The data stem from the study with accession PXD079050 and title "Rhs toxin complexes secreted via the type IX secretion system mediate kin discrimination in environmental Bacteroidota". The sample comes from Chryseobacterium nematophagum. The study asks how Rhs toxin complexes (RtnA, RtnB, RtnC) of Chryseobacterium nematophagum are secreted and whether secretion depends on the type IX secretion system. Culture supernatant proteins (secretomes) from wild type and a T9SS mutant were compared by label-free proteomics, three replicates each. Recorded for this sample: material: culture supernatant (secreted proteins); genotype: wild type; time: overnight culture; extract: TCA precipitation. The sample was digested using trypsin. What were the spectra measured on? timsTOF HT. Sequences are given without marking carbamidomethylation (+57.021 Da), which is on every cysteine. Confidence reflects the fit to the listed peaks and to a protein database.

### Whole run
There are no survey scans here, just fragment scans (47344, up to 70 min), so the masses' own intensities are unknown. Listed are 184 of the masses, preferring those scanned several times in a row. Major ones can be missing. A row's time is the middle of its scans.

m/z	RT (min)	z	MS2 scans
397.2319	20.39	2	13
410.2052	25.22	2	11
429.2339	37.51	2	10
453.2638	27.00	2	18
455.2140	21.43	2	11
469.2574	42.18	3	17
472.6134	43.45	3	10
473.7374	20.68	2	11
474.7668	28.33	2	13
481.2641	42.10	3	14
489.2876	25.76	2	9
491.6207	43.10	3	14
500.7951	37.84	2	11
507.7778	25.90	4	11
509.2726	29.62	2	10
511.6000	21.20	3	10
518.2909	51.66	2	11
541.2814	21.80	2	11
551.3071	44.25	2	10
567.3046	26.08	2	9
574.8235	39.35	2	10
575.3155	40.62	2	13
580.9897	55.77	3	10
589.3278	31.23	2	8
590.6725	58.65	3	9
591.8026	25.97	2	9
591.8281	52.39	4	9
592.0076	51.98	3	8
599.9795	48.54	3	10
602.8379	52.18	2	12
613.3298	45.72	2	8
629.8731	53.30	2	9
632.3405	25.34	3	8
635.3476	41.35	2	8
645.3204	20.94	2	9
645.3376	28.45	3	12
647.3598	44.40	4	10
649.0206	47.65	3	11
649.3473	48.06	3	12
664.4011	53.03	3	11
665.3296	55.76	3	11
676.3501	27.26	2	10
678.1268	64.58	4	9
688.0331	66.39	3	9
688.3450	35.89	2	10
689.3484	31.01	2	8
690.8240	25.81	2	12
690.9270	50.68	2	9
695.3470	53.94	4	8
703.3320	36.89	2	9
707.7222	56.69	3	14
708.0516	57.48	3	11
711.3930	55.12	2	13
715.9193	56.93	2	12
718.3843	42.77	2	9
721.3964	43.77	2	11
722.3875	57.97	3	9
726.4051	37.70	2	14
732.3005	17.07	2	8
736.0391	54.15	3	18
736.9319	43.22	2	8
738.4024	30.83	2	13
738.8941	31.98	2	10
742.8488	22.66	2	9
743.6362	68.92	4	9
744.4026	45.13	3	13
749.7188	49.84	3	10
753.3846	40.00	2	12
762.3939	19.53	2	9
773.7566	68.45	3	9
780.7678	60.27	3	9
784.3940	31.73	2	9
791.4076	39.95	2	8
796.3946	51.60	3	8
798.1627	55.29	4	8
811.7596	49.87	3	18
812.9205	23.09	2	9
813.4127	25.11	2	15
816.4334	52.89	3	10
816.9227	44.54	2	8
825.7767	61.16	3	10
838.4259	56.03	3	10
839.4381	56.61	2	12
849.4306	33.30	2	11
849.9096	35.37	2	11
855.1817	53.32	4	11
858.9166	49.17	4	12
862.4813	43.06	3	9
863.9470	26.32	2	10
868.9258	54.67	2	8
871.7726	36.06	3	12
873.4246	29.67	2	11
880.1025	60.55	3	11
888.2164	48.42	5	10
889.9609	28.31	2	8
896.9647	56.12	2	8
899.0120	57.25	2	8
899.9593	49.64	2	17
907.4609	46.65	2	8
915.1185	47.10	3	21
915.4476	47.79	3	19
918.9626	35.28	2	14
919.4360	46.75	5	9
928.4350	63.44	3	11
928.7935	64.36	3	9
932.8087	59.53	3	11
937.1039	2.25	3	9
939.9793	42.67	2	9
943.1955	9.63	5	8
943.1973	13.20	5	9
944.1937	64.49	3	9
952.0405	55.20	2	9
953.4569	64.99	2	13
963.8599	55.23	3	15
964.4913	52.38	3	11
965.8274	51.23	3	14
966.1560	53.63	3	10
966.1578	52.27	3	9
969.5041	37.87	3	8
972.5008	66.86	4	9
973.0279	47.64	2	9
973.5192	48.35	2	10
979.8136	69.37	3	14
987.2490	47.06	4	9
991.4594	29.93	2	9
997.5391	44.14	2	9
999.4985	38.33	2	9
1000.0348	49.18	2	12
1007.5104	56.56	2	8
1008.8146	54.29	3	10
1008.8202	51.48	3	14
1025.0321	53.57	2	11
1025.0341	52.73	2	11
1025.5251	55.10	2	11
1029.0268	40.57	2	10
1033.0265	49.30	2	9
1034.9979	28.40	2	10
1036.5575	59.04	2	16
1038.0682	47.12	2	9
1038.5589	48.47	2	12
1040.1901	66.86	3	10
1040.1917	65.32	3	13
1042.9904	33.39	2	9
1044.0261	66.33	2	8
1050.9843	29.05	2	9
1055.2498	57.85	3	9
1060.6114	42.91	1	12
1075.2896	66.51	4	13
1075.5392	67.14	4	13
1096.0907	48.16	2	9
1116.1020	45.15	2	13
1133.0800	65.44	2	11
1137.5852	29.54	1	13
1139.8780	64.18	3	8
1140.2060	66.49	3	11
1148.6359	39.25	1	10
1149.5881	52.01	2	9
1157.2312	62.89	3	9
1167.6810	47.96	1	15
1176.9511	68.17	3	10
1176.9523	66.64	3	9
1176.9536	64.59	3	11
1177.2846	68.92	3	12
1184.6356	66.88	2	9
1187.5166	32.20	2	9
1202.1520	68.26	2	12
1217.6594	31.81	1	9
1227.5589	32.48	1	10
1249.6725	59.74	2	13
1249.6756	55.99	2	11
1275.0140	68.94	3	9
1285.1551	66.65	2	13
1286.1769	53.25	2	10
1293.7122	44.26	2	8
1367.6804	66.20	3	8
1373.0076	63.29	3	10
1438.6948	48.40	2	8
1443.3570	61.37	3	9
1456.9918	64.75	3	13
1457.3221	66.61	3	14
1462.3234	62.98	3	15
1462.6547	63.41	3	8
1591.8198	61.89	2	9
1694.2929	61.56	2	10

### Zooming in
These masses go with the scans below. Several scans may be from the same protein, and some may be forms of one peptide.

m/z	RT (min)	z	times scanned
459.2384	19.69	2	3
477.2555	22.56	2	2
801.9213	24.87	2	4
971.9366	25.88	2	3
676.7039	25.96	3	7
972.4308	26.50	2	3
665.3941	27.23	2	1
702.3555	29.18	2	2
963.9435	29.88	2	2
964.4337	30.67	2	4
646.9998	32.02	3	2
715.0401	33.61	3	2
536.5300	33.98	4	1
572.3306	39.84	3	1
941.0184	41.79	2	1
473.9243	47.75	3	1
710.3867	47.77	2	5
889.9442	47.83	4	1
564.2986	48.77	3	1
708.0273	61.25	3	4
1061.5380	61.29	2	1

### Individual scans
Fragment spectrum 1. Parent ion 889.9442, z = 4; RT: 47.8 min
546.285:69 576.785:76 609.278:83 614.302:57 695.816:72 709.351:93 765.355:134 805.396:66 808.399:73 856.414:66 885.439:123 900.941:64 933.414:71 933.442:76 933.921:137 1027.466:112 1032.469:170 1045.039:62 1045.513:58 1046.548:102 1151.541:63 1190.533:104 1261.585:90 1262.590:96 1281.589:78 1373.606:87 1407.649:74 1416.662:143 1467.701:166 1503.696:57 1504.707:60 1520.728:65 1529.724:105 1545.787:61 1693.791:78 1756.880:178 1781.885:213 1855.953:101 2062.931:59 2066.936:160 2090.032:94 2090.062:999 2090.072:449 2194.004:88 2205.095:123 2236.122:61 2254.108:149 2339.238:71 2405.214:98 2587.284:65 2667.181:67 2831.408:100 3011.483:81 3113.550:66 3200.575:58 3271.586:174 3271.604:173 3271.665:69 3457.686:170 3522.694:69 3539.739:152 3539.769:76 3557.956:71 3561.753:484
Possible identities:
  VWASHNLGADTSLDPHVPVKEIYGNFYQWGR: high, 99%
Protein: Fibrobacter succinogenes major paralogous domain-containing protein (D1632_14015, A0A3M7LAZ6)
Ions assigned:
546.285 69 y4
576.785 76 b11^2
609.278 83 none
614.302 57 none
695.816 72 none
709.351 93 y5
765.355 134 none
805.396 66 none
808.399 73 b7
856.414 66 y6
885.439 123 prec-H2O^4
900.941 64 b17^2
933.414 71 none
933.442 76 none
933.921 137 none
1027.466 112 y8
1032.469 170 none
1045.039 62 none
1045.513 58 y17^2
1046.548 102 none
1151.541 63 none
1190.533 104 y9
1261.585 90 none
1262.590 96 none
1281.589 78 none
1373.606 87 none
1407.649 74 none
1416.662 143 none
1467.701 166 b14
1503.696 57 none
1504.707 60 none
1520.728 65 none
1529.724 105 none
1545.787 61 none
1693.791 78 none
1756.880 178 y14
1781.885 213 none
1855.953 101 y15
2062.931 59 none
2066.936 160 none
2090.032 94 none
2090.062 999 y17
2090.072 449 none
2194.004 88 none
2205.095 123 y18
2236.122 61 b21-H2O
2254.108 149 b21
2339.238 71 none
2405.214 98 y20
2587.284 65 b24
2667.181 67 none
2831.408 100 b26-NH3
3011.483 81 b27
3113.550 66 y27
3200.575 58 y28
3271.586 174 y29
3271.604 173 none
3271.665 69 none
3457.686 170 y30
3522.694 69 none
3539.739 152 none
3539.769 76 none
3557.956 71 none
3561.753 484 none

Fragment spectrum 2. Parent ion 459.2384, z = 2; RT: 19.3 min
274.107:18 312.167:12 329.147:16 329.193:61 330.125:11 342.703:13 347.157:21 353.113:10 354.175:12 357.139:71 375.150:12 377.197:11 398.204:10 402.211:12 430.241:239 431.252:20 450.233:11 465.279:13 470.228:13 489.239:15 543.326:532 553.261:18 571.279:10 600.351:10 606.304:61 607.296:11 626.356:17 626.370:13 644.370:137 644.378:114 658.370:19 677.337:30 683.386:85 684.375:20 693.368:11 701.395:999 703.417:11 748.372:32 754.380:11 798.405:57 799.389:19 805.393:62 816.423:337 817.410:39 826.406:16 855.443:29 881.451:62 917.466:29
Possible identities:
  TDGTLTGPR: high, 99%
Protein: Fibrobacter succinogenes major paralogous domain-containing protein (D1632_14015, A0A3M7LAZ6)
Ions assigned:
274.107 18 b3
312.167 12 y3-NH3
329.147 16 none
329.193 61 y3
330.125 11 none
342.703 13 none
347.157 21 a4
353.113 10 none
354.175 12 none
357.139 71 b4-H2O
375.150 12 b4
377.197 11 none
398.204 10 none
402.211 12 none
430.241 239 y4
431.252 20 none
450.233 11 prec-H2O^2
465.279 13 none
470.228 13 b5-H2O
489.239 15 none
543.326 532 y5
553.261 18 none
571.279 10 b6-H2O
600.351 10 none
606.304 61 none
607.296 11 none
626.356 17 none
626.370 13 none
644.370 137 y6
644.378 114 none
658.370 19 none
677.337 30 none
683.386 85 y7-H2O
684.375 20 y7-NH3
693.368 11 none
701.395 999 y7
703.417 11 none
748.372 32 none
754.380 11 none
798.405 57 y8-H2O
799.389 19 y8-NH3
805.393 62 none
816.423 337 y8
817.410 39 none
826.406 16 none
855.443 29 none
881.451 62 none
917.466 29 prec

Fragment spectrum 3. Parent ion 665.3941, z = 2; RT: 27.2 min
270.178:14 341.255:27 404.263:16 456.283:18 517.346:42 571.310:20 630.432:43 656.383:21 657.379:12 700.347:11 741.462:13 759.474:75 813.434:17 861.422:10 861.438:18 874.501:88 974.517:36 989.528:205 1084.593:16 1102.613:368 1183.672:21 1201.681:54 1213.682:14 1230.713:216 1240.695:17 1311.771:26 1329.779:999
Possible identities:
  KVLDERIITDK: high, 99%
Protein: Aminopeptidase (D1632_16650, A0A3M7L8Z8)
Ions assigned:
270.178 14 none
341.255 27 b3
404.263 16 none
456.283 18 b4
517.346 42 none
571.310 20 none
630.432 43 none
656.383 21 prec-H2O^2
657.379 12 none
700.347 11 none
741.462 13 none
759.474 75 none
813.434 17 none
861.422 10 none
861.438 18 none
874.501 88 y7
974.517 36 none
989.528 205 y8
1084.593 16 y9-H2O
1102.613 368 y9
1183.672 21 b10
1201.681 54 y10
1213.682 14 none
1230.713 216 none
1240.695 17 none
1311.771 26 none
1329.779 999 prec

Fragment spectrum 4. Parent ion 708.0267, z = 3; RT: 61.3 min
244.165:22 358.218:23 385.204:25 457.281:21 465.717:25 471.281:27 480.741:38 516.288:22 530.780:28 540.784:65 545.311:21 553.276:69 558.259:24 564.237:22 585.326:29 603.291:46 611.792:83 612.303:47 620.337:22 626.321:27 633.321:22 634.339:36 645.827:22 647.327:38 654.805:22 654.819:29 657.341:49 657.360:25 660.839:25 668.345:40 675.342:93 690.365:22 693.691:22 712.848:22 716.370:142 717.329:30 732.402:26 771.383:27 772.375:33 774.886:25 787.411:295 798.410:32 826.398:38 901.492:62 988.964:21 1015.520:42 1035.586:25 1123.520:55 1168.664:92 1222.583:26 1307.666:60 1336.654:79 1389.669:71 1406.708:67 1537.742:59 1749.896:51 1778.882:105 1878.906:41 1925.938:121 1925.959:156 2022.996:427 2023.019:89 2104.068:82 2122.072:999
Possible identities:
  VPFLDKEFMDIAMNLNPK: high, 99%
Protein: asparagine synthase (glutamine-hydrolyzing) (D1632_15275, A0A3M7L844)
Ions assigned:
244.165 22 y2
358.218 23 none
385.204 25 none
457.281 21 b4
465.717 25 none
471.281 27 none
480.741 38 none
516.288 22 none
530.780 28 none
540.784 65 none
545.311 21 none
553.276 69 none
558.259 24 none
564.237 22 none
585.326 29 y5
603.291 46 b10-NH3^2
611.792 83 b10^2
612.303 47 none
620.337 22 none
626.321 27 none
633.321 22 none
634.339 36 none
645.827 22 none
647.327 38 y11^2
654.805 22 none
654.819 29 none
657.341 49 none
657.360 25 none
660.839 25 none
668.345 40 b11^2
675.342 93 none
690.365 22 none
693.691 22 none
712.848 22 none
716.370 142 y6
717.329 30 none
732.402 26 none
771.383 27 none
772.375 33 none
774.886 25 none
787.411 295 y7
798.410 32 none
826.398 38 b14^2
901.492 62 none
988.964 21 none
1015.520 42 y9
1035.586 25 none
1123.520 55 none
1168.664 92 none
1222.583 26 b10
1307.666 60 none
1336.654 79 none
1389.669 71 b12-NH3
1406.708 67 b12
1537.742 59 b13
1749.896 51 none
1778.882 105 y15
1878.906 41 b16
1925.938 121 none
1925.959 156 y16
2022.996 427 y17
2023.019 89 none
2104.068 82 none
2122.072 999 prec

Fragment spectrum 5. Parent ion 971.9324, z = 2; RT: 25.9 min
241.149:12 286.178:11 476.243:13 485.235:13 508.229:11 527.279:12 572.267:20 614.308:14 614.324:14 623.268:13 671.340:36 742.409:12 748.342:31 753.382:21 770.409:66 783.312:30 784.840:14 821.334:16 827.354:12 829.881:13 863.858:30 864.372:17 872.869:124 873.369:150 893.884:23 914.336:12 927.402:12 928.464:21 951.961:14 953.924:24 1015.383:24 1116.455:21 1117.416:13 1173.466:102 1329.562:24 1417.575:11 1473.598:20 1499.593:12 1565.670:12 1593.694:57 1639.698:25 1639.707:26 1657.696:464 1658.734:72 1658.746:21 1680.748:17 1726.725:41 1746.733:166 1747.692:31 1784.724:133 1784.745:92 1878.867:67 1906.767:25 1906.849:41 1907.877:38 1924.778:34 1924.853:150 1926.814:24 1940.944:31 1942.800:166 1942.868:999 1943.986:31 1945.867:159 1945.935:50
Possible identities:
  VVSPSGSGVGTTMCM[+15.9949]GNGTK: fairly high, 95%
Protein: Fibrobacter succinogenes major paralogous domain-containing protein (D1632_14015, A0A3M7LAZ6)
Ions assigned:
241.149 12 none
286.178 11 b3
476.243 13 y5
485.235 13 PSGSGV internal
508.229 11 none
527.279 12 b6
572.267 20 none
614.308 14 b7
614.324 14 none
623.268 13 none
671.340 36 b8
742.409 12 a9
748.342 31 none
753.382 21 none
770.409 66 b9
783.312 30 y7
784.840 14 none
821.334 16 none
827.354 12 none
829.881 13 none
863.858 30 y18-H2O^2
864.372 17 y18-NH3^2
872.869 124 y18^2
873.369 150 y18^2 isotope
893.884 23 none
914.336 12 y8
927.402 12 none
928.464 21 b11
951.961 14 none
953.924 24 none
1015.383 24 y9
1116.455 21 y10
1117.416 13 none
1173.466 102 y11
1329.562 24 y13
1417.575 11 none
1473.598 20 y15
1499.593 12 none
1565.670 12 none
1593.694 57 y17-CH4SO
1639.698 25 y17-H2O
1639.707 26 none
1657.696 464 y17
1658.734 72 none
1658.746 21 none
1680.748 17 none
1726.725 41 y18-H2O
1746.733 166 none
1747.692 31 none
1784.724 133 none
1784.745 92 none
1878.867 67 none
1906.767 25 none
1906.849 41 none
1907.877 38 none
1924.778 34 none
1924.853 150 none
1926.814 24 none
1940.944 31 none
1942.800 166 none
1942.868 999 prec
1943.986 31 none
1945.867 159 none
1945.935 50 none

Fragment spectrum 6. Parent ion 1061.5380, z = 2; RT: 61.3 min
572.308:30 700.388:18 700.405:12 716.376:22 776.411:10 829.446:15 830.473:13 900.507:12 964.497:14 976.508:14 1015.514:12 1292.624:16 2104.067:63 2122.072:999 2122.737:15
Possible identities:
  VPFLDKEFMDIAMNLNPK: fairly high, 90%
Protein: asparagine synthase (glutamine-hydrolyzing) (D1632_15275, A0A3M7L844)
Ions assigned:
572.308 30 b5
700.388 18 none
700.405 12 b6
716.376 22 y6
776.411 10 none
829.446 15 b7
830.473 13 none
900.507 12 y8
964.497 14 none
976.508 14 b8
1015.514 12 y9
1292.624 16 none
2104.067 63 none
2122.072 999 prec
2122.737 15 none

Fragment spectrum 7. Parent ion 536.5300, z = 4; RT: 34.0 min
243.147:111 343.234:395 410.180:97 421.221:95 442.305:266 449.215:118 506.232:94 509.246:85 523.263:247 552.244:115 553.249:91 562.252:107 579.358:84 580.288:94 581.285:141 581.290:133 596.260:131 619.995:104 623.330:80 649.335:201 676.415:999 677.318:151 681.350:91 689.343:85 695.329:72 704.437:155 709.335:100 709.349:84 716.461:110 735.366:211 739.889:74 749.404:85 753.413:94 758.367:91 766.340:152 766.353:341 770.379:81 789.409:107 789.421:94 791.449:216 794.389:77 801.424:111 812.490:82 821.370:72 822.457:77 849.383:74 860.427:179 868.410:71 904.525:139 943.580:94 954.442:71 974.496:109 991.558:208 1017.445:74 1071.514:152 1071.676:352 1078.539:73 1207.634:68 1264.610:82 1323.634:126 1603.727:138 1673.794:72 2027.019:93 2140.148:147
Compared with scan 1, this peptide measures about 1413.66 Da lighter. Shifted by that mass: that scan's y15 to 442.305 (y4 here), y17 to 676.415 (y6 here), y18 to 791.449 (y7 here), y20 to 991.558 (y9 here).
Possible identities:
  VWASHNLGADTSLDPHVPVK: high, 99%
Protein: Fibrobacter succinogenes major paralogous domain-containing protein (D1632_14015, A0A3M7LAZ6)
Ions assigned:
243.147 111 none
343.234 395 y3
410.180 97 ASHN internal
421.221 95 none
442.305 266 y4
449.215 118 DPHV internal
506.232 94 none
509.246 85 none
523.263 247 none
552.244 115 none
553.249 91 none
562.252 107 none
579.358 84 y5
580.288 94 none
581.285 141 b5
581.290 133 none
596.260 131 none
619.995 104 y18^3
623.330 80 none
649.335 201 none
676.415 999 y6
677.318 151 b6-H2O
681.350 91 none
689.343 85 none
695.329 72 b6
704.437 155 none
709.335 100 none
709.349 84 none
716.461 110 none
735.366 211 none
739.889 74 none
749.404 85 none
753.413 94 none
758.367 91 none
766.340 152 none
766.353 341 none
770.379 81 none
789.409 107 none
789.421 94 none
791.449 216 y7
794.389 77 none
801.424 111 none
812.490 82 none
821.370 72 none
822.457 77 none
849.383 74 none
860.427 179 none
868.410 71 none
904.525 139 y8
943.580 94 none
954.442 71 none
974.496 109 none
991.558 208 y9
1017.445 74 none
1071.514 152 none
1071.676 352 none
1078.539 73 none
1207.634 68 y11
1264.610 82 none
1323.634 126 none
1603.727 138 none
1673.794 72 none
2027.019 93 y19-NH3
2140.148 147 none

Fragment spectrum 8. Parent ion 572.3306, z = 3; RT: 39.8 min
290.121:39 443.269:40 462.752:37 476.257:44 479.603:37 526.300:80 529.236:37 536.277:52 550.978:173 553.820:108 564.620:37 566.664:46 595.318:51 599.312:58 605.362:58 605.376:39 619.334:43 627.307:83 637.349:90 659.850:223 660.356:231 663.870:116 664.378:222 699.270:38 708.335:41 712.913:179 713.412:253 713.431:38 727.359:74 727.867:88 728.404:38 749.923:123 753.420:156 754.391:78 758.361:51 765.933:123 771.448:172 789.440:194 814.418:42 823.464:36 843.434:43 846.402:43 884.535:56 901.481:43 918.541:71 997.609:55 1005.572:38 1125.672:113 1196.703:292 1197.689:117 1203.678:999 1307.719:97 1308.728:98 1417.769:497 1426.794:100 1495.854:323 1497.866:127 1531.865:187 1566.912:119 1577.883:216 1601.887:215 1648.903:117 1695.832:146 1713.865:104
Possible identities:
  LAIVDPTSGKQPLFTK: high, 99%
Protein: asparagine synthase (glutamine-hydrolyzing) (D1632_15275, A0A3M7L844)
Ions assigned:
290.121 39 none
443.269 40 none
462.752 37 none
476.257 44 none
479.603 37 none
526.300 80 none
529.236 37 none
536.277 52 none
550.978 173 none
553.820 108 y10^2
564.620 37 none
566.664 46 prec-NH3^3
595.318 51 none
599.312 58 PTSGKQ internal
605.362 58 y5
605.376 39 none
619.334 43 none
627.307 83 none
637.349 90 none
659.850 223 y12^2
660.356 231 y12^2 isotope
663.870 116 none
664.378 222 none
699.270 38 none
708.335 41 none
712.913 179 none
713.412 253 none
713.431 38 none
727.359 74 none
727.867 88 none
728.404 38 none
749.923 123 none
753.420 156 none
754.391 78 none
758.361 51 none
765.933 123 y14^2
771.448 172 none
789.440 194 none
814.418 42 none
823.464 36 none
843.434 43 none
846.402 43 none
884.535 56 none
901.481 43 none
918.541 71 y8
997.609 55 none
1005.572 38 y9
1125.672 113 none
1196.703 292 none
1197.689 117 none
1203.678 999 y11
1307.719 97 none
1308.728 98 none
1417.769 497 y13
1426.794 100 none
1495.854 323 none
1497.866 127 none
1531.865 187 none
1566.912 119 none
1577.883 216 none
1601.887 215 y15
1648.903 117 none
1695.832 146 none
1713.865 104 none

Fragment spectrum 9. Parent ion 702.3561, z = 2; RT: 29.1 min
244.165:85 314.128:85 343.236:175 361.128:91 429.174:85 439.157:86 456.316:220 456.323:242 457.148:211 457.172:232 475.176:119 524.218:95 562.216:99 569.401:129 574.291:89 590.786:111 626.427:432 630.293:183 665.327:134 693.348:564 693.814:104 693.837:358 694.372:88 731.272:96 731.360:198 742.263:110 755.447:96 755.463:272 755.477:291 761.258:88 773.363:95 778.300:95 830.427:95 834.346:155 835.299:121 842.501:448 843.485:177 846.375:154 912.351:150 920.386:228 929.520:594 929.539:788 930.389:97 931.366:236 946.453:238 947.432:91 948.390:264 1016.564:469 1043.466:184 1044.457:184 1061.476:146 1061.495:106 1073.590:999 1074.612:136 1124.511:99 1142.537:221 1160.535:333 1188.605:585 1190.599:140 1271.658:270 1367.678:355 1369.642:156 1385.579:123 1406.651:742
Possible identities:
  NTDGSSSEGIIVPK: high, 99%
Protein: Fibrobacter succinogenes major paralogous domain-containing protein (D1632_14015, A0A3M7LAZ6)
Ions assigned:
244.165 85 y2
314.128 85 none
343.236 175 y3
361.128 91 none
429.174 85 none
439.157 86 none
456.316 220 y4
456.323 242 none
457.148 211 none
457.172 232 b5-H2O
475.176 119 b5
524.218 95 none
562.216 99 b6
569.401 129 y5
574.291 89 none
590.786 111 none
626.427 432 y6
630.293 183 none
665.327 134 none
693.348 564 prec-H2O^2
693.814 104 none
693.837 358 prec-NH3^2
694.372 88 none
731.272 96 none
731.360 198 none
742.263 110 none
755.447 96 none
755.463 272 y7
755.477 291 none
761.258 88 b8-NH3
773.363 95 none
778.300 95 b8
830.427 95 none
834.346 155 none
835.299 121 b9
842.501 448 y8
843.485 177 none
846.375 154 none
912.351 150 none
920.386 228 none
929.520 594 none
929.539 788 y9
930.389 97 b10-H2O
931.366 236 b10-NH3
946.453 238 none
947.432 91 none
948.390 264 b10
1016.564 469 y10
1043.466 184 b11-H2O
1044.457 184 b11-NH3
1061.476 146 b11
1061.495 106 none
1073.590 999 y11
1074.612 136 none
1124.511 99 none
1142.537 221 b12-H2O
1160.535 333 b12
1188.605 585 y12
1190.599 140 none
1271.658 270 y13-H2O
1367.678 355 none
1369.642 156 none
1385.579 123 none
1406.651 742 none

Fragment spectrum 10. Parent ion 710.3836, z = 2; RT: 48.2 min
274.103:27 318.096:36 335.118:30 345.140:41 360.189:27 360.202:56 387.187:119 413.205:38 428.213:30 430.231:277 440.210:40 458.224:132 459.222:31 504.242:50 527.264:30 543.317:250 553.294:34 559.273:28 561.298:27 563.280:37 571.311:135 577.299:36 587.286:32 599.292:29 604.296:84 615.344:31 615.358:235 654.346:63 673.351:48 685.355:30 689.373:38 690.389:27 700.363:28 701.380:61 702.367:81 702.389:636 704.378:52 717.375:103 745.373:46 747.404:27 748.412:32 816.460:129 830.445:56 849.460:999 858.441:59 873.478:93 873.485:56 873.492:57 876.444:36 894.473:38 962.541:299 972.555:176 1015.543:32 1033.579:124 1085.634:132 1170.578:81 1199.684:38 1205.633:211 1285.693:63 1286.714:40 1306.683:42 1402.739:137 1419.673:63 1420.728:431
Possible identities:
  LTGDALFSAIAANR: high, 99%
Protein: Fibrobacter succinogenes major paralogous domain-containing protein (D1632_14015, A0A3M7LAZ6)
Ions assigned:
274.103 27 TGD internal
318.096 36 none
335.118 30 none
345.140 41 TGDA internal
360.189 27 none
360.202 56 y3
387.187 119 b4
413.205 38 none
428.213 30 none
430.231 277 a5
440.210 40 b5-H2O
458.224 132 b5
459.222 31 none
504.242 50 none
527.264 30 none
543.317 250 a6
553.294 34 b6-H2O
559.273 28 none
561.298 27 none
563.280 37 none
571.311 135 b6
577.299 36 none
587.286 32 none
599.292 29 none
604.296 84 none
615.344 31 none
615.358 235 y6
654.346 63 none
673.351 48 none
685.355 30 y7-NH3
689.373 38 none
690.389 27 none
700.363 28 b7-H2O
701.380 61 prec-H2O^2
702.367 81 none
702.389 636 y7
704.378 52 none
717.375 103 none
745.373 46 none
747.404 27 none
748.412 32 none
816.460 129 none
830.445 56 none
849.460 999 y8
858.441 59 b9-H2O
873.478 93 none
873.485 56 none
873.492 57 none
876.444 36 b9
894.473 38 none
962.541 299 y9
972.555 176 none
1015.543 32 none
1033.579 124 y10
1085.634 132 none
1170.578 81 none
1199.684 38 none
1205.633 211 y12
1285.693 63 none
1286.714 40 none
1306.683 42 y13
1402.739 137 none
1419.673 63 none
1420.728 431 none

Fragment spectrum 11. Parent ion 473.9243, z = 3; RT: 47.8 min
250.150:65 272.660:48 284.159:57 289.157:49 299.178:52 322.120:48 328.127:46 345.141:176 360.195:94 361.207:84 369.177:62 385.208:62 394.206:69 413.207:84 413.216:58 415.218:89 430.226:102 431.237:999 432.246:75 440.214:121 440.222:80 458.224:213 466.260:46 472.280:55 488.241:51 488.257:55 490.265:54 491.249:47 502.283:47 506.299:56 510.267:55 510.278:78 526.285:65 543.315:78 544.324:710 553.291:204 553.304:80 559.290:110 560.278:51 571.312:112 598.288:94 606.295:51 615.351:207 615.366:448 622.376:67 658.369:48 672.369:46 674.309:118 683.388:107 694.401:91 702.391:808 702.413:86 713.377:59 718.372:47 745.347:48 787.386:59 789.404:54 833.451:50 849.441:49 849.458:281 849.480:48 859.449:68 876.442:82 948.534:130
The same neutral mass as scan 10, at another charge and at about the same time. Shared peaks include scan 10's b5, b6, b9, y3, y6, y7 and y8.
Possible identities:
  LTGDALFSAIAANR: high, 99%
Protein: Fibrobacter succinogenes major paralogous domain-containing protein (D1632_14015, A0A3M7LAZ6)
Ions assigned:
250.150 65 none
272.660 48 y5^2
284.159 57 none
289.157 49 y2
299.178 52 none
322.120 48 none
328.127 46 none
345.141 176 TGDA internal
360.195 94 y3
361.207 84 none
369.177 62 b4-H2O
385.208 62 none
394.206 69 none
413.207 84 none
413.216 58 none
415.218 89 none
430.226 102 a5
431.237 999 y4
432.246 75 none
440.214 121 b5-H2O
440.222 80 none
458.224 213 b5
466.260 46 none
472.280 55 none
488.241 51 none
488.257 55 none
490.265 54 none
491.249 47 none
502.283 47 none
506.299 56 none
510.267 55 none
510.278 78 none
526.285 65 none
543.315 78 a6
544.324 710 y5
553.291 204 none
553.304 80 b6-H2O
559.290 110 none
560.278 51 none
571.312 112 b6
598.288 94 none
606.295 51 none
615.351 207 y6
615.366 448 none
622.376 67 none
658.369 48 none
672.369 46 none
674.309 118 none
683.388 107 none
694.401 91 none
702.391 808 y7
702.413 86 none
713.377 59 none
718.372 47 b7
745.347 48 none
787.386 59 b8-H2O
789.404 54 none
833.451 50 none
849.441 49 none
849.458 281 y8
849.480 48 none
859.449 68 none
876.442 82 b9
948.534 130 none

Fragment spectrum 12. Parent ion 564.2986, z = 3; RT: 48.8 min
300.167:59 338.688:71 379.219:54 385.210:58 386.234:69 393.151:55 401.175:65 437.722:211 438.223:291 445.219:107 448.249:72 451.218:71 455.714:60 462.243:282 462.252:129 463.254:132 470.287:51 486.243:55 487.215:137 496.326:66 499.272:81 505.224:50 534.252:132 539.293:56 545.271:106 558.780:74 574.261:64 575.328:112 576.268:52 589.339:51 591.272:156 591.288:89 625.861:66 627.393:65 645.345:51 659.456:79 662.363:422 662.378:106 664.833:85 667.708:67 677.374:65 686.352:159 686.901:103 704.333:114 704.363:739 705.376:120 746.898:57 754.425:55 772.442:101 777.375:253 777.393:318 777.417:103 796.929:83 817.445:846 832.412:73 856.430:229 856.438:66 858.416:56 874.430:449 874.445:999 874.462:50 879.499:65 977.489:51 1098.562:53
Possible identities:
  KAFEDLLPDSITWR: high, 99%
Protein: asparagine synthase (glutamine-hydrolyzing) (D1632_15275, A0A3M7L844)
Ions assigned:
300.167 59 none
338.688 71 none
379.219 54 none
385.210 58 none
386.234 69 none
393.151 55 none
401.175 65 none
437.722 211 y7^2
438.223 291 none
445.219 107 y3-NH3
448.249 72 none
451.218 71 none
455.714 60 none
462.243 282 y3
462.252 129 none
463.254 132 none
470.287 51 none
486.243 55 none
487.215 137 none
496.326 66 none
499.272 81 none
505.224 50 FEDL internal
534.252 132 none
539.293 56 none
545.271 106 none
558.780 74 b10^2
574.261 64 b5-NH3
575.328 112 y4
576.268 52 none
589.339 51 none
591.272 156 b5
591.288 89 none
625.861 66 none
627.393 65 none
645.345 51 y5-NH3
659.456 79 none
662.363 422 y5
662.378 106 none
664.833 85 none
667.708 67 none
677.374 65 none
686.352 159 b6-H2O
686.901 103 none
704.333 114 none
704.363 739 b6
705.376 120 none
746.898 57 none
754.425 55 none
772.442 101 none
777.375 253 none
777.393 318 y6
777.417 103 none
796.929 83 none
817.445 846 b7
832.412 73 none
856.430 229 y7-H2O
856.438 66 none
858.416 56 none
874.430 449 none
874.445 999 y7
874.462 50 none
879.499 65 none
977.489 51 none
1098.562 53 b10-H2O

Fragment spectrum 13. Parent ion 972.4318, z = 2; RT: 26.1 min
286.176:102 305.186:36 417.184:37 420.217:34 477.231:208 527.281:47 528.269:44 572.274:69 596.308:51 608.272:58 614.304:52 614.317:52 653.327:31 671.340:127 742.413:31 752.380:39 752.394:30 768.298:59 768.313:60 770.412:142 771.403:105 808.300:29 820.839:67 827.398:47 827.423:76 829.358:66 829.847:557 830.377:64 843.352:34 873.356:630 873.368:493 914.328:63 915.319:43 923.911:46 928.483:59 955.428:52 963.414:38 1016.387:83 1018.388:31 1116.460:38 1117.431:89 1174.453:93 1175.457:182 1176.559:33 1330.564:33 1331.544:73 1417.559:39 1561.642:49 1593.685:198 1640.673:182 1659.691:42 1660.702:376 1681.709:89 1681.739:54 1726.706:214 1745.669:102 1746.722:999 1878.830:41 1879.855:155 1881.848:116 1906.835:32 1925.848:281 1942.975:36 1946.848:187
Relative to scan 5, this peptide measures about 1.00 Da heavier. The peaks in common include scan 5's b3, b6, b7, b8, b9 and b11. Shifted by that mass: scan 5's y5 to 477.231, y9 to 1016.387, y10 to 1117.431, y11 to 1174.453, y13 to 1330.564.
Possible identities:
  VVSPSGSGVGTTM[+15.9949]CMGN[+0.9840]GTK: fairly high, 95%
Protein: Fibrobacter succinogenes major paralogous domain-containing protein (D1632_14015, A0A3M7LAZ6)
Ions assigned:
286.176 102 b3
305.186 36 y3
417.184 37 none
420.217 34 y4
477.231 208 y5
527.281 47 b6
528.269 44 none
572.274 69 none
596.308 51 b7-H2O
608.272 58 y6
614.304 52 none
614.317 52 b7
653.327 31 b8-H2O
671.340 127 b8
742.413 31 a9
752.380 39 none
752.394 30 b9-H2O
768.298 59 y7
768.313 60 none
770.412 142 b9
771.403 105 none
808.300 29 none
820.839 67 y17-H2O^2
827.398 47 none
827.423 76 b10
829.358 66 none
829.847 557 y17^2
830.377 64 none
843.352 34 none
873.356 630 y18^2
873.368 493 none
914.328 63 none
915.319 43 none
923.911 46 none
928.483 59 b11
955.428 52 none
963.414 38 prec-H2O^2
1016.387 83 y9
1018.388 31 none
1116.460 38 none
1117.431 89 y10
1174.453 93 y11
1175.457 182 none
1176.559 33 b13
1330.564 33 y13
1331.544 73 none
1417.559 39 y14
1561.642 49 y16
1593.685 198 none
1640.673 182 y17-H2O
1659.691 42 none
1660.702 376 none
1681.709 89 y18-CH4SO
1681.739 54 none
1726.706 214 none
1745.669 102 none
1746.722 999 none
1878.830 41 none
1879.855 155 none
1881.848 116 none
1906.835 32 none
1925.848 281 none
1942.975 36 none
1946.848 187 none

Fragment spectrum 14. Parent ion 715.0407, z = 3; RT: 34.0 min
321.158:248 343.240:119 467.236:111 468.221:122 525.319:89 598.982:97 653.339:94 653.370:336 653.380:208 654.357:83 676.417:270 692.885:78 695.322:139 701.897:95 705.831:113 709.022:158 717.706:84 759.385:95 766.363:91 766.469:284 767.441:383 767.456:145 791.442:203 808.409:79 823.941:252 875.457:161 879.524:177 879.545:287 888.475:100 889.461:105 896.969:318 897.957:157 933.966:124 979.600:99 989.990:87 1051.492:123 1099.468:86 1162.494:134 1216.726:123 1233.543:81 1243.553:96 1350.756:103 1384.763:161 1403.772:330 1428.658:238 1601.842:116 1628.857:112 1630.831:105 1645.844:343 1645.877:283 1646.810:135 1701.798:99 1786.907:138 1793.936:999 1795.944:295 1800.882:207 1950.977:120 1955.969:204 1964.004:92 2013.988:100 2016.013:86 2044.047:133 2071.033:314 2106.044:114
The same neutral mass as scan 7, in a different charge state and at about the same time. Recurring here: scan 7's b6, y3, y6 and y7.
Possible identities:
  VWASHNLGADTSLDPHVPVK: fairly high, 90%
Protein: Fibrobacter succinogenes major paralogous domain-containing protein (D1632_14015, A0A3M7LAZ6)
Ions assigned:
321.158 248 none
343.240 119 y3
467.236 111 none
468.221 122 none
525.319 89 none
598.982 97 none
653.339 94 none
653.370 336 none
653.380 208 none
654.357 83 none
676.417 270 y6
692.885 78 none
695.322 139 b6
701.897 95 none
705.831 113 none
709.022 158 prec-H2O^3
717.706 84 none
759.385 95 none
766.363 91 none
766.469 284 none
767.441 383 none
767.456 145 none
791.442 203 y7
808.409 79 b7
823.941 252 none
875.457 161 none
879.524 177 none
879.545 287 none
888.475 100 none
889.461 105 none
896.969 318 none
897.957 157 none
933.966 124 none
979.600 99 none
989.990 87 b19-H2O^2
1051.492 123 b10
1099.468 86 none
1162.494 134 none
1216.726 123 none
1233.543 81 none
1243.553 96 none
1350.756 103 none
1384.763 161 none
1403.772 330 none
1428.658 238 none
1601.842 116 none
1628.857 112 none
1630.831 105 none
1645.844 343 none
1645.877 283 none
1646.810 135 none
1701.798 99 b16
1786.907 138 y17
1793.936 999 none
1795.944 295 none
1800.882 207 b17
1950.977 120 none
1955.969 204 none
1964.004 92 none
2013.988 100 none
2016.013 86 none
2044.047 133 y19
2071.033 314 none
2106.044 114 none

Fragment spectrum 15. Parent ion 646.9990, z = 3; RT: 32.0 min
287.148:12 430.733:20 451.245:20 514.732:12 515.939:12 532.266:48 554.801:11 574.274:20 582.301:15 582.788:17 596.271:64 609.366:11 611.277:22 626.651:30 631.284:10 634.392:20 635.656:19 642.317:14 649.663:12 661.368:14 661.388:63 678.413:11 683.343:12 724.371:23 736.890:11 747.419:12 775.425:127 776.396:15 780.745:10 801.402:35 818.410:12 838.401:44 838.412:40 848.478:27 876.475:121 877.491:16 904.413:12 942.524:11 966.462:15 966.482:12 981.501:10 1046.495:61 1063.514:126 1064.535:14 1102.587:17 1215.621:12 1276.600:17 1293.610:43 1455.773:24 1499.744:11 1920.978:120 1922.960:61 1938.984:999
Possible identities:
  FRFPLNTPQNKEEYR: high, 99%
Protein: asparagine synthase (glutamine-hydrolyzing) (D1632_15275, A0A3M7L844)
Ions assigned:
287.148 12 b2-NH3
430.733 20 none
451.245 20 b3
514.732 12 none
515.939 12 none
532.266 48 y8^2
554.801 11 none
574.274 20 y9-NH3^2
582.301 15 none
582.788 17 y9^2
596.271 64 y4
609.366 11 none
611.277 22 none
626.651 30 none
631.284 10 y10-NH3^2
634.392 20 none
635.656 19 none
642.317 14 none
649.663 12 none
661.368 14 none
661.388 63 b5
678.413 11 none
683.343 12 none
724.371 23 y5
736.890 11 b12^2
747.419 12 none
775.425 127 b6
776.396 15 none
780.745 10 none
801.402 35 b13^2
818.410 12 y13^2
838.401 44 y6
838.412 40 none
848.478 27 a7
876.475 121 b7
877.491 16 none
904.413 12 none
942.524 11 none
966.462 15 y7
966.482 12 none
981.501 10 none
1046.495 61 y8-NH3
1063.514 126 y8
1064.535 14 none
1102.587 17 none
1215.621 12 b10
1276.600 17 none
1293.610 43 none
1455.773 24 none
1499.744 11 none
1920.978 120 none
1922.960 61 none
1938.984 999 prec

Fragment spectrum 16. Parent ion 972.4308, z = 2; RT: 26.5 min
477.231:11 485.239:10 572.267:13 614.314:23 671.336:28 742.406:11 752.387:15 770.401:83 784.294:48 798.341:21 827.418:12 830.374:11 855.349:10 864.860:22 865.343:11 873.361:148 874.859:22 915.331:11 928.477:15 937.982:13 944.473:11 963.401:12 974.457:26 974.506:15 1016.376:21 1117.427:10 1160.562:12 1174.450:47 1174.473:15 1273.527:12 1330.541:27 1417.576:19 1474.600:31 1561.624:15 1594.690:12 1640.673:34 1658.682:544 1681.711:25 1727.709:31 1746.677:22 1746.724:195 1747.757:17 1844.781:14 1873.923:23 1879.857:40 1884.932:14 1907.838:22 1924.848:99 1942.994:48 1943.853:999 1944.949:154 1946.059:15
The same precursor as scan 13 and at about the same time. A modification may sit on another residue here, which would move the fragments between the two sites. The peaks in common include scan 13's y5, y9, y10, y11, y13, y14, y16 and y18^2.
Possible identities:
  VVSPSGSGVGTTMCM[+15.9949]GN[+0.9840]GTK: fairly high, 90%
Protein: Fibrobacter succinogenes major paralogous domain-containing protein (D1632_14015, A0A3M7LAZ6)
Ions assigned:
477.231 11 y5
485.239 10 PSGSGV internal
572.267 13 none
614.314 23 b7
671.336 28 b8
742.406 11 a9
752.387 15 b9-H2O
770.401 83 b9
784.294 48 y7
798.341 21 none
827.418 12 b10
830.374 11 none
855.349 10 none
864.860 22 y18-NH3^2
865.343 11 none
873.361 148 y18^2
874.859 22 none
915.331 11 y8
928.477 15 b11
937.982 13 none
944.473 11 none
963.401 12 none
974.457 26 none
974.506 15 none
1016.376 21 y9
1117.427 10 y10
1160.562 12 b13
1174.450 47 y11
1174.473 15 none
1273.527 12 y12
1330.541 27 y13
1417.576 19 y14
1474.600 31 y15
1561.624 15 y16
1594.690 12 y17-CH4SO
1640.673 34 y17-H2O
1658.682 544 y17
1681.711 25 y18-CH4SO
1727.709 31 y18-H2O
1746.677 22 none
1746.724 195 none
1747.757 17 none
1844.781 14 y19
1873.923 23 none
1879.857 40 none
1884.932 14 none
1907.838 22 none
1924.848 99 none
1942.994 48 none
1943.853 999 prec
1944.949 154 none
1946.059 15 none

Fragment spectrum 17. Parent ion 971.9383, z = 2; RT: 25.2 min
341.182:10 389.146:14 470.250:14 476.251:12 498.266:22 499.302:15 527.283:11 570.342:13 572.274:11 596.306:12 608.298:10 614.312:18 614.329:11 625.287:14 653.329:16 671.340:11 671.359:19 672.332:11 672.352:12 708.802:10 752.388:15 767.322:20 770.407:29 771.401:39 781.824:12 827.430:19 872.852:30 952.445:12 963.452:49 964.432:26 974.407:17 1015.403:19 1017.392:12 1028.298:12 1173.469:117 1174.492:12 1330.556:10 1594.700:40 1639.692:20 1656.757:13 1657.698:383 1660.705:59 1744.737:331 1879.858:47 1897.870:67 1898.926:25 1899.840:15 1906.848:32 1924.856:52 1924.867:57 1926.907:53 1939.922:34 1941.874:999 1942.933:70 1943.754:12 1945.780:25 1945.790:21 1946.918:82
Same precursor as scan 5. A modification may sit on another residue here, which would move the fragments between the two sites. The peaks in common include that scan's b6, b7, b8, b9, y5, y9, y11 and y17.
Possible identities:
  VVSPSGSGVGTTM[+15.9949]CMGNGTK: fairly high, 95%
Protein: Fibrobacter succinogenes major paralogous domain-containing protein (D1632_14015, A0A3M7LAZ6)
Ions assigned:
341.182 10 none
389.146 14 none
470.250 14 none
476.251 12 y5
498.266 22 none
499.302 15 none
527.283 11 b6
570.342 13 none
572.274 11 none
596.306 12 b7-H2O
608.298 10 none
614.312 18 b7
614.329 11 none
625.287 14 none
653.329 16 b8-H2O
671.340 11 b8
671.359 19 none
672.332 11 none
672.352 12 none
708.802 10 y14^2
752.388 15 b9-H2O
767.322 20 y7
770.407 29 b9
771.401 39 none
781.824 12 none
827.430 19 b10
872.852 30 none
952.445 12 none
963.452 49 none
964.432 26 none
974.407 17 none
1015.403 19 y9
1017.392 12 none
1028.298 12 none
1173.469 117 y11
1174.492 12 none
1330.556 10 none
1594.700 40 none
1639.692 20 y17-H2O
1656.757 13 none
1657.698 383 y17
1660.705 59 none
1744.737 331 y18
1879.858 47 none
1897.870 67 none
1898.926 25 none
1899.840 15 none
1906.848 32 none
1924.856 52 none
1924.867 57 none
1926.907 53 none
1939.922 34 none
1941.874 999 none
1942.933 70 none
1943.754 12 none
1945.780 25 none
1945.790 21 none
1946.918 82 none

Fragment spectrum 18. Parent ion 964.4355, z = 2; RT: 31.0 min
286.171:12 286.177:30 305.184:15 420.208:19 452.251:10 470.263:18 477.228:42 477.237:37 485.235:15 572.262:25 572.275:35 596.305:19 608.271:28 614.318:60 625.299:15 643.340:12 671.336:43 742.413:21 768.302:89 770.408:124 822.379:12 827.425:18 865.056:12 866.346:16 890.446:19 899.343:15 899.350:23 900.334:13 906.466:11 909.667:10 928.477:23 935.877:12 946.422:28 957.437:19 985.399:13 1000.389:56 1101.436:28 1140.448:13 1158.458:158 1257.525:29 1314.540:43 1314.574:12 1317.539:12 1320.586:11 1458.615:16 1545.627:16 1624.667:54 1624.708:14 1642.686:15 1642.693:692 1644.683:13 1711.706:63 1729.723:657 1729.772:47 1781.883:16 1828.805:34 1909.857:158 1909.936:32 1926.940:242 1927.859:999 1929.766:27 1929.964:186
Compared with scan 16, the neutral mass is about 15.99 Da lighter. Recurring here: that scan's b7, b8, b9, b10, b11 and y5. Moved by the same mass: that scan's y7 to 768.302, y8 to 899.343, y9 to 1000.389, y10 to 1101.436, y11 to 1158.458.
Possible identities:
  VVSPSGSGVGTTMCMGN[+0.9840]GTK: high, 98%
Protein: Fibrobacter succinogenes major paralogous domain-containing protein (D1632_14015, A0A3M7LAZ6)
Ions assigned:
286.171 12 none
286.177 30 b3
305.184 15 y3
420.208 19 y4
452.251 10 b5-H2O
470.263 18 b5
477.228 42 y5
477.237 37 none
485.235 15 PSGSGV internal
572.262 25 none
572.275 35 none
596.305 19 b7-H2O
608.271 28 y6
614.318 60 b7
625.299 15 none
643.340 12 a8
671.336 43 b8
742.413 21 a9
768.302 89 y7
770.408 124 b9
822.379 12 none
827.425 18 b10
865.056 12 none
866.346 16 none
890.446 19 none
899.343 15 y8
899.350 23 none
900.334 13 none
906.466 11 none
909.667 10 none
928.477 23 b11
935.877 12 none
946.422 28 none
957.437 19 none
985.399 13 none
1000.389 56 y9
1101.436 28 y10
1140.448 13 y11-H2O
1158.458 158 y11
1257.525 29 y12
1314.540 43 y13
1314.574 12 none
1317.539 12 none
1320.586 11 b14
1458.615 16 y15
1545.627 16 y16
1624.667 54 y17-H2O
1624.708 14 none
1642.686 15 y17
1642.693 692 none
1644.683 13 none
1711.706 63 y18-H2O
1729.723 657 y18
1729.772 47 none
1781.883 16 none
1828.805 34 y19
1909.857 158 none
1909.936 32 none
1926.940 242 none
1927.859 999 prec
1929.766 27 none
1929.964 186 none

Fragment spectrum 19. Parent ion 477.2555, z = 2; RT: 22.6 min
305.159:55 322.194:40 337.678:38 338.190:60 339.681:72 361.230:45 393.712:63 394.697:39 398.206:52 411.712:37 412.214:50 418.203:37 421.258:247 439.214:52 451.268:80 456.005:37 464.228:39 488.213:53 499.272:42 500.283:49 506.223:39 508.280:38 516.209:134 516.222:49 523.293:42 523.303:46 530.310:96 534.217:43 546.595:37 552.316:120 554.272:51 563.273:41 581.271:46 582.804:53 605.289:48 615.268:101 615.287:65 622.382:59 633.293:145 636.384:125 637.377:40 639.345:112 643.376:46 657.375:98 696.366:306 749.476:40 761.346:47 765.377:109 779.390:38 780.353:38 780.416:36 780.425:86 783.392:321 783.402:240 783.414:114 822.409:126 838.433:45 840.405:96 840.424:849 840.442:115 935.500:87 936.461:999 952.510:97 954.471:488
Possible identities:
  LGSGSTIYR: high, 99%
Protein: Fibrobacter succinogenes major paralogous domain-containing protein (D1632_14015, A0A3M7LAZ6)
Ions assigned:
305.159 55 none
322.194 40 none
337.678 38 none
338.190 60 none
339.681 72 y6-H2O^2
361.230 45 none
393.712 63 none
394.697 39 none
398.206 52 none
411.712 37 y8-H2O^2
412.214 50 none
418.203 37 none
421.258 247 none
439.214 52 none
451.268 80 y3
456.005 37 none
464.228 39 none
488.213 53 none
499.272 42 none
500.283 49 none
506.223 39 none
508.280 38 none
516.209 134 none
516.222 49 none
523.293 42 none
523.303 46 none
530.310 96 none
534.217 43 none
546.595 37 none
552.316 120 y4
554.272 51 none
563.273 41 none
581.271 46 none
582.804 53 none
605.289 48 none
615.268 101 none
615.287 65 none
622.382 59 none
633.293 145 none
636.384 125 none
637.377 40 none
639.345 112 y5
643.376 46 none
657.375 98 none
696.366 306 y6
749.476 40 none
761.346 47 none
765.377 109 none
779.390 38 b8
780.353 38 none
780.416 36 none
780.425 86 none
783.392 321 none
783.402 240 y7
783.414 114 none
822.409 126 y8-H2O
838.433 45 none
840.405 96 none
840.424 849 y8
840.442 115 none
935.500 87 none
936.461 999 none
952.510 97 none
954.471 488 none

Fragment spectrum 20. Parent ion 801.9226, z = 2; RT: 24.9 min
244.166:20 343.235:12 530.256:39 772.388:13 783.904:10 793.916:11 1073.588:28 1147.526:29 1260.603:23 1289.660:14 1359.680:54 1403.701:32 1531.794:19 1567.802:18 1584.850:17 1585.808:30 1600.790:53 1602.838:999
Compared with scan 9, this peptide measures about 199.13 Da heavier. The peaks in common include that scan's y2, y3 and y11. Moved by the same mass: that scan's b10 to 1147.526 (b12 here), b11 to 1260.603 (b13 here), b12 to 1359.680 (b14 here).
Possible identities:
  AKNTDGSSSEGIIVPK: fairly high, 90%
Protein: Fibrobacter succinogenes major paralogous domain-containing protein (D1632_14015, A0A3M7LAZ6)
Ions assigned:
244.166 20 y2
343.235 12 y3
530.256 39 b5
772.388 13 none
783.904 10 none
793.916 11 none
1073.588 28 y11
1147.526 29 b12
1260.603 23 b13
1289.660 14 y13
1359.680 54 b14
1403.701 32 y14
1531.794 19 y15
1567.802 18 none
1584.850 17 none
1585.808 30 none
1600.790 53 none
1602.838 999 prec

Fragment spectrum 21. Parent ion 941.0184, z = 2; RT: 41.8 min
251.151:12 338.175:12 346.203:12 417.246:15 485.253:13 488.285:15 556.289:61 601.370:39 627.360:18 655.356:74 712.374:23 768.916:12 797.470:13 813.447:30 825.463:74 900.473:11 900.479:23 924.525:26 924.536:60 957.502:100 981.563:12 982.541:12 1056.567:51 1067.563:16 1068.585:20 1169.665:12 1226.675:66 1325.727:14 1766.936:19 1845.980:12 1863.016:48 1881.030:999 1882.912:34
Possible identities:
  LHSFAVGLVGSPDLAAAQK: high, 99%
Protein: asparagine synthase (glutamine-hydrolyzing) (D1632_15275, A0A3M7L844)
Ions assigned:
251.151 12 b2
338.175 12 none
346.203 12 none
417.246 15 y4
485.253 13 b4
488.285 15 y5
556.289 61 b5
601.370 39 y6
627.360 18 a6
655.356 74 b6
712.374 23 b7
768.916 12 none
797.470 13 a8
813.447 30 y8
825.463 74 b8
900.473 11 none
900.479 23 y9
924.525 26 b9
924.536 60 none
957.502 100 y10
981.563 12 b10
982.541 12 none
1056.567 51 y11
1067.563 16 none
1068.585 20 b11
1169.665 12 y12
1226.675 66 y13
1325.727 14 y14
1766.936 19 none
1845.980 12 none
1863.016 48 none
1881.030 999 prec
1882.912 34 none

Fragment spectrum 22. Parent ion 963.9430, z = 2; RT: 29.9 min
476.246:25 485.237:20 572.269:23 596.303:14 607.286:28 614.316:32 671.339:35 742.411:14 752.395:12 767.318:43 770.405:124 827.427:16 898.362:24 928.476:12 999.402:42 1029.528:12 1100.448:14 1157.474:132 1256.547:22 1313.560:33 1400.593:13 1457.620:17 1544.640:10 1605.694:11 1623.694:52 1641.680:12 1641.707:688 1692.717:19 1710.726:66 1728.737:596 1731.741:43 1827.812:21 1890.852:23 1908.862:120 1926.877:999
Relative to scan 18, the neutral mass is about 0.99 Da lighter. The peaks in common include scan 18's b7, b8, b9, b10 and b11. Moved by the same mass: scan 18's y5 to 476.246, y6 to 607.286, y7 to 767.318, y8 to 898.362, y9 to 999.402.
Possible identities:
  VVSPSGSGVGTTMCMGNGTK: high, 99%
Protein: Fibrobacter succinogenes major paralogous domain-containing protein (D1632_14015, A0A3M7LAZ6)
Ions assigned:
476.246 25 y5
485.237 20 PSGSGV internal
572.269 23 none
596.303 14 b7-H2O
607.286 28 y6
614.316 32 b7
671.339 35 b8
742.411 14 a9
752.395 12 b9-H2O
767.318 43 y7
770.405 124 b9
827.427 16 b10
898.362 24 y8
928.476 12 b11
999.402 42 y9
1029.528 12 b12
1100.448 14 y10
1157.474 132 y11
1256.547 22 y12
1313.560 33 y13
1400.593 13 y14
1457.620 17 y15
1544.640 10 y16
1605.694 11 b17-NH3
1623.694 52 y17-H2O
1641.680 12 none
1641.707 688 y17
1692.717 19 none
1710.726 66 y18-H2O
1728.737 596 y18
1731.741 43 none
1827.812 21 y19
1890.852 23 none
1908.862 120 none
1926.877 999 prec

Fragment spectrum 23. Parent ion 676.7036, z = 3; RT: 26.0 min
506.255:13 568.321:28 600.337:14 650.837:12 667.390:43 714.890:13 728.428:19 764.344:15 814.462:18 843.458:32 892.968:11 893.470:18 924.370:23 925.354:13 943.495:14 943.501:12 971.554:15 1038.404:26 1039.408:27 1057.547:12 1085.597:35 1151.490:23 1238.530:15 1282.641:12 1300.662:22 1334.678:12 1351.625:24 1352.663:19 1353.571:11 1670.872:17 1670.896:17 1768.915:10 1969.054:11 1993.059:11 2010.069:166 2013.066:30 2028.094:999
Possible identities:
  RPTVNVFENKNKIENPK selected as M+1: fairly high, 90%
Protein: T9SS C-terminal target domain-containing protein (D1632_11050, A0A3M7LD22)
Ions assigned:
506.255 13 none
568.321 28 b5
600.337 14 y5
650.837 12 none
667.390 43 b6
714.890 13 none
728.428 19 y6
764.344 15 none
814.462 18 b7
843.458 32 none
892.968 11 none
893.470 18 none
924.370 23 none
925.354 13 none
943.495 14 none
943.501 12 b8
971.554 15 none
1038.404 26 none
1039.408 27 none
1057.547 12 b9
1085.597 35 none
1151.490 23 none
1238.530 15 none
1282.641 12 none
1300.662 22 none
1334.678 12 none
1351.625 24 none
1352.663 19 none
1353.571 11 none
1670.872 17 none
1670.896 17 none
1768.915 10 none
1969.054 11 none
1993.059 11 none
2010.069 166 none
2013.066 30 none
2028.094 999 none
Likely also present: ISLNCEESASNK, charge 2, m/z 676.31; its peaks: y5 at 506.255, y7 at 764.344, y8 at 924.370, y11 at 1238.530

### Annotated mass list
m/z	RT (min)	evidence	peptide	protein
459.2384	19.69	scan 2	TDGTLTGPR	Fibrobacter succinogenes major paralogous domain-containing protein (A0A3M7LAZ6)
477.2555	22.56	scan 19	LGSGSTIYR	Fibrobacter succinogenes major paralogous domain-containing protein (A0A3M7LAZ6)
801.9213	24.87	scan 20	AKNTDGSSSEGIIVPK	Fibrobacter succinogenes major paralogous domain-containing protein (A0A3M7LAZ6)
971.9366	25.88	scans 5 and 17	VVSPSGSGVGTTM[+15.9949]CMGNGTK	Fibrobacter succinogenes major paralogous domain-containing protein (A0A3M7LAZ6)
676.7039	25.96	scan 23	RPTVNVFENKNKIENPK selected as M+1	T9SS C-terminal target domain-containing protein (A0A3M7LD22)
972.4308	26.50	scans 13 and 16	VVSPSGSGVGTTM[+15.9949]CMGN[+0.9840]GTK	Fibrobacter succinogenes major paralogous domain-containing protein (A0A3M7LAZ6)
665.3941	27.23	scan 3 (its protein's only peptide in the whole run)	KVLDERIITDK	Aminopeptidase (A0A3M7L8Z8) (rests on one peptide)
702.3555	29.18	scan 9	NTDGSSSEGIIVPK	Fibrobacter succinogenes major paralogous domain-containing protein (A0A3M7LAZ6)
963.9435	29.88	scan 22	VVSPSGSGVGTTMCMGNGTK	Fibrobacter succinogenes major paralogous domain-containing protein (A0A3M7LAZ6)
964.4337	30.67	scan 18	VVSPSGSGVGTTMCMGN[+0.9840]GTK	Fibrobacter succinogenes major paralogous domain-containing protein (A0A3M7LAZ6)
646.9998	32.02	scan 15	FRFPLNTPQNKEEYR	asparagine synthase (glutamine-hydrolyzing) (A0A3M7L844)
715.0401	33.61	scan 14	VWASHNLGADTSLDPHVPVK	Fibrobacter succinogenes major paralogous domain-containing protein (A0A3M7LAZ6)
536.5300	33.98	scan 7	VWASHNLGADTSLDPHVPVK	Fibrobacter succinogenes major paralogous domain-containing protein (A0A3M7LAZ6)
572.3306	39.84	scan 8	LAIVDPTSGKQPLFTK	asparagine synthase (glutamine-hydrolyzing) (A0A3M7L844)
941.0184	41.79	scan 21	LHSFAVGLVGSPDLAAAQK	asparagine synthase (glutamine-hydrolyzing) (A0A3M7L844)
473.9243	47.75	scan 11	LTGDALFSAIAANR	Fibrobacter succinogenes major paralogous domain-containing protein (A0A3M7LAZ6)
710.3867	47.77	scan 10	LTGDALFSAIAANR	Fibrobacter succinogenes major paralogous domain-containing protein (A0A3M7LAZ6)
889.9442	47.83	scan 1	VWASHNLGADTSLDPHVPVKEIYGNFYQWGR	Fibrobacter succinogenes major paralogous domain-containing protein (A0A3M7LAZ6)
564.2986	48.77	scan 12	KAFEDLLPDSITWR	asparagine synthase (glutamine-hydrolyzing) (A0A3M7L844)
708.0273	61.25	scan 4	VPFLDKEFMDIAMNLNPK	asparagine synthase (glutamine-hydrolyzing) (A0A3M7L844)
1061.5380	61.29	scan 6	VPFLDKEFMDIAMNLNPK	asparagine synthase (glutamine-hydrolyzing) (A0A3M7L844)

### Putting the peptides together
- Scans 1, 2, 5, 7, 9, 10, 11, 13, 14, 16, 17, 18, 19, 20 and 22: 8 peptides of Fibrobacter succinogenes major paralogous domain-containing protein (D1632_14015, A0A3M7LAZ6). These scans cover residues 35-64, 110-127 and 422-472 of its 628 residues.
- Scans 4, 6, 8, 12, 15 and 21: 5 peptides of asparagine synthase (glutamine-hydrolyzing) (D1632_15275, A0A3M7L844). These scans cover residues 51-66, 268-286, 402-419, 437-450 and 485-499 of its 555 residues.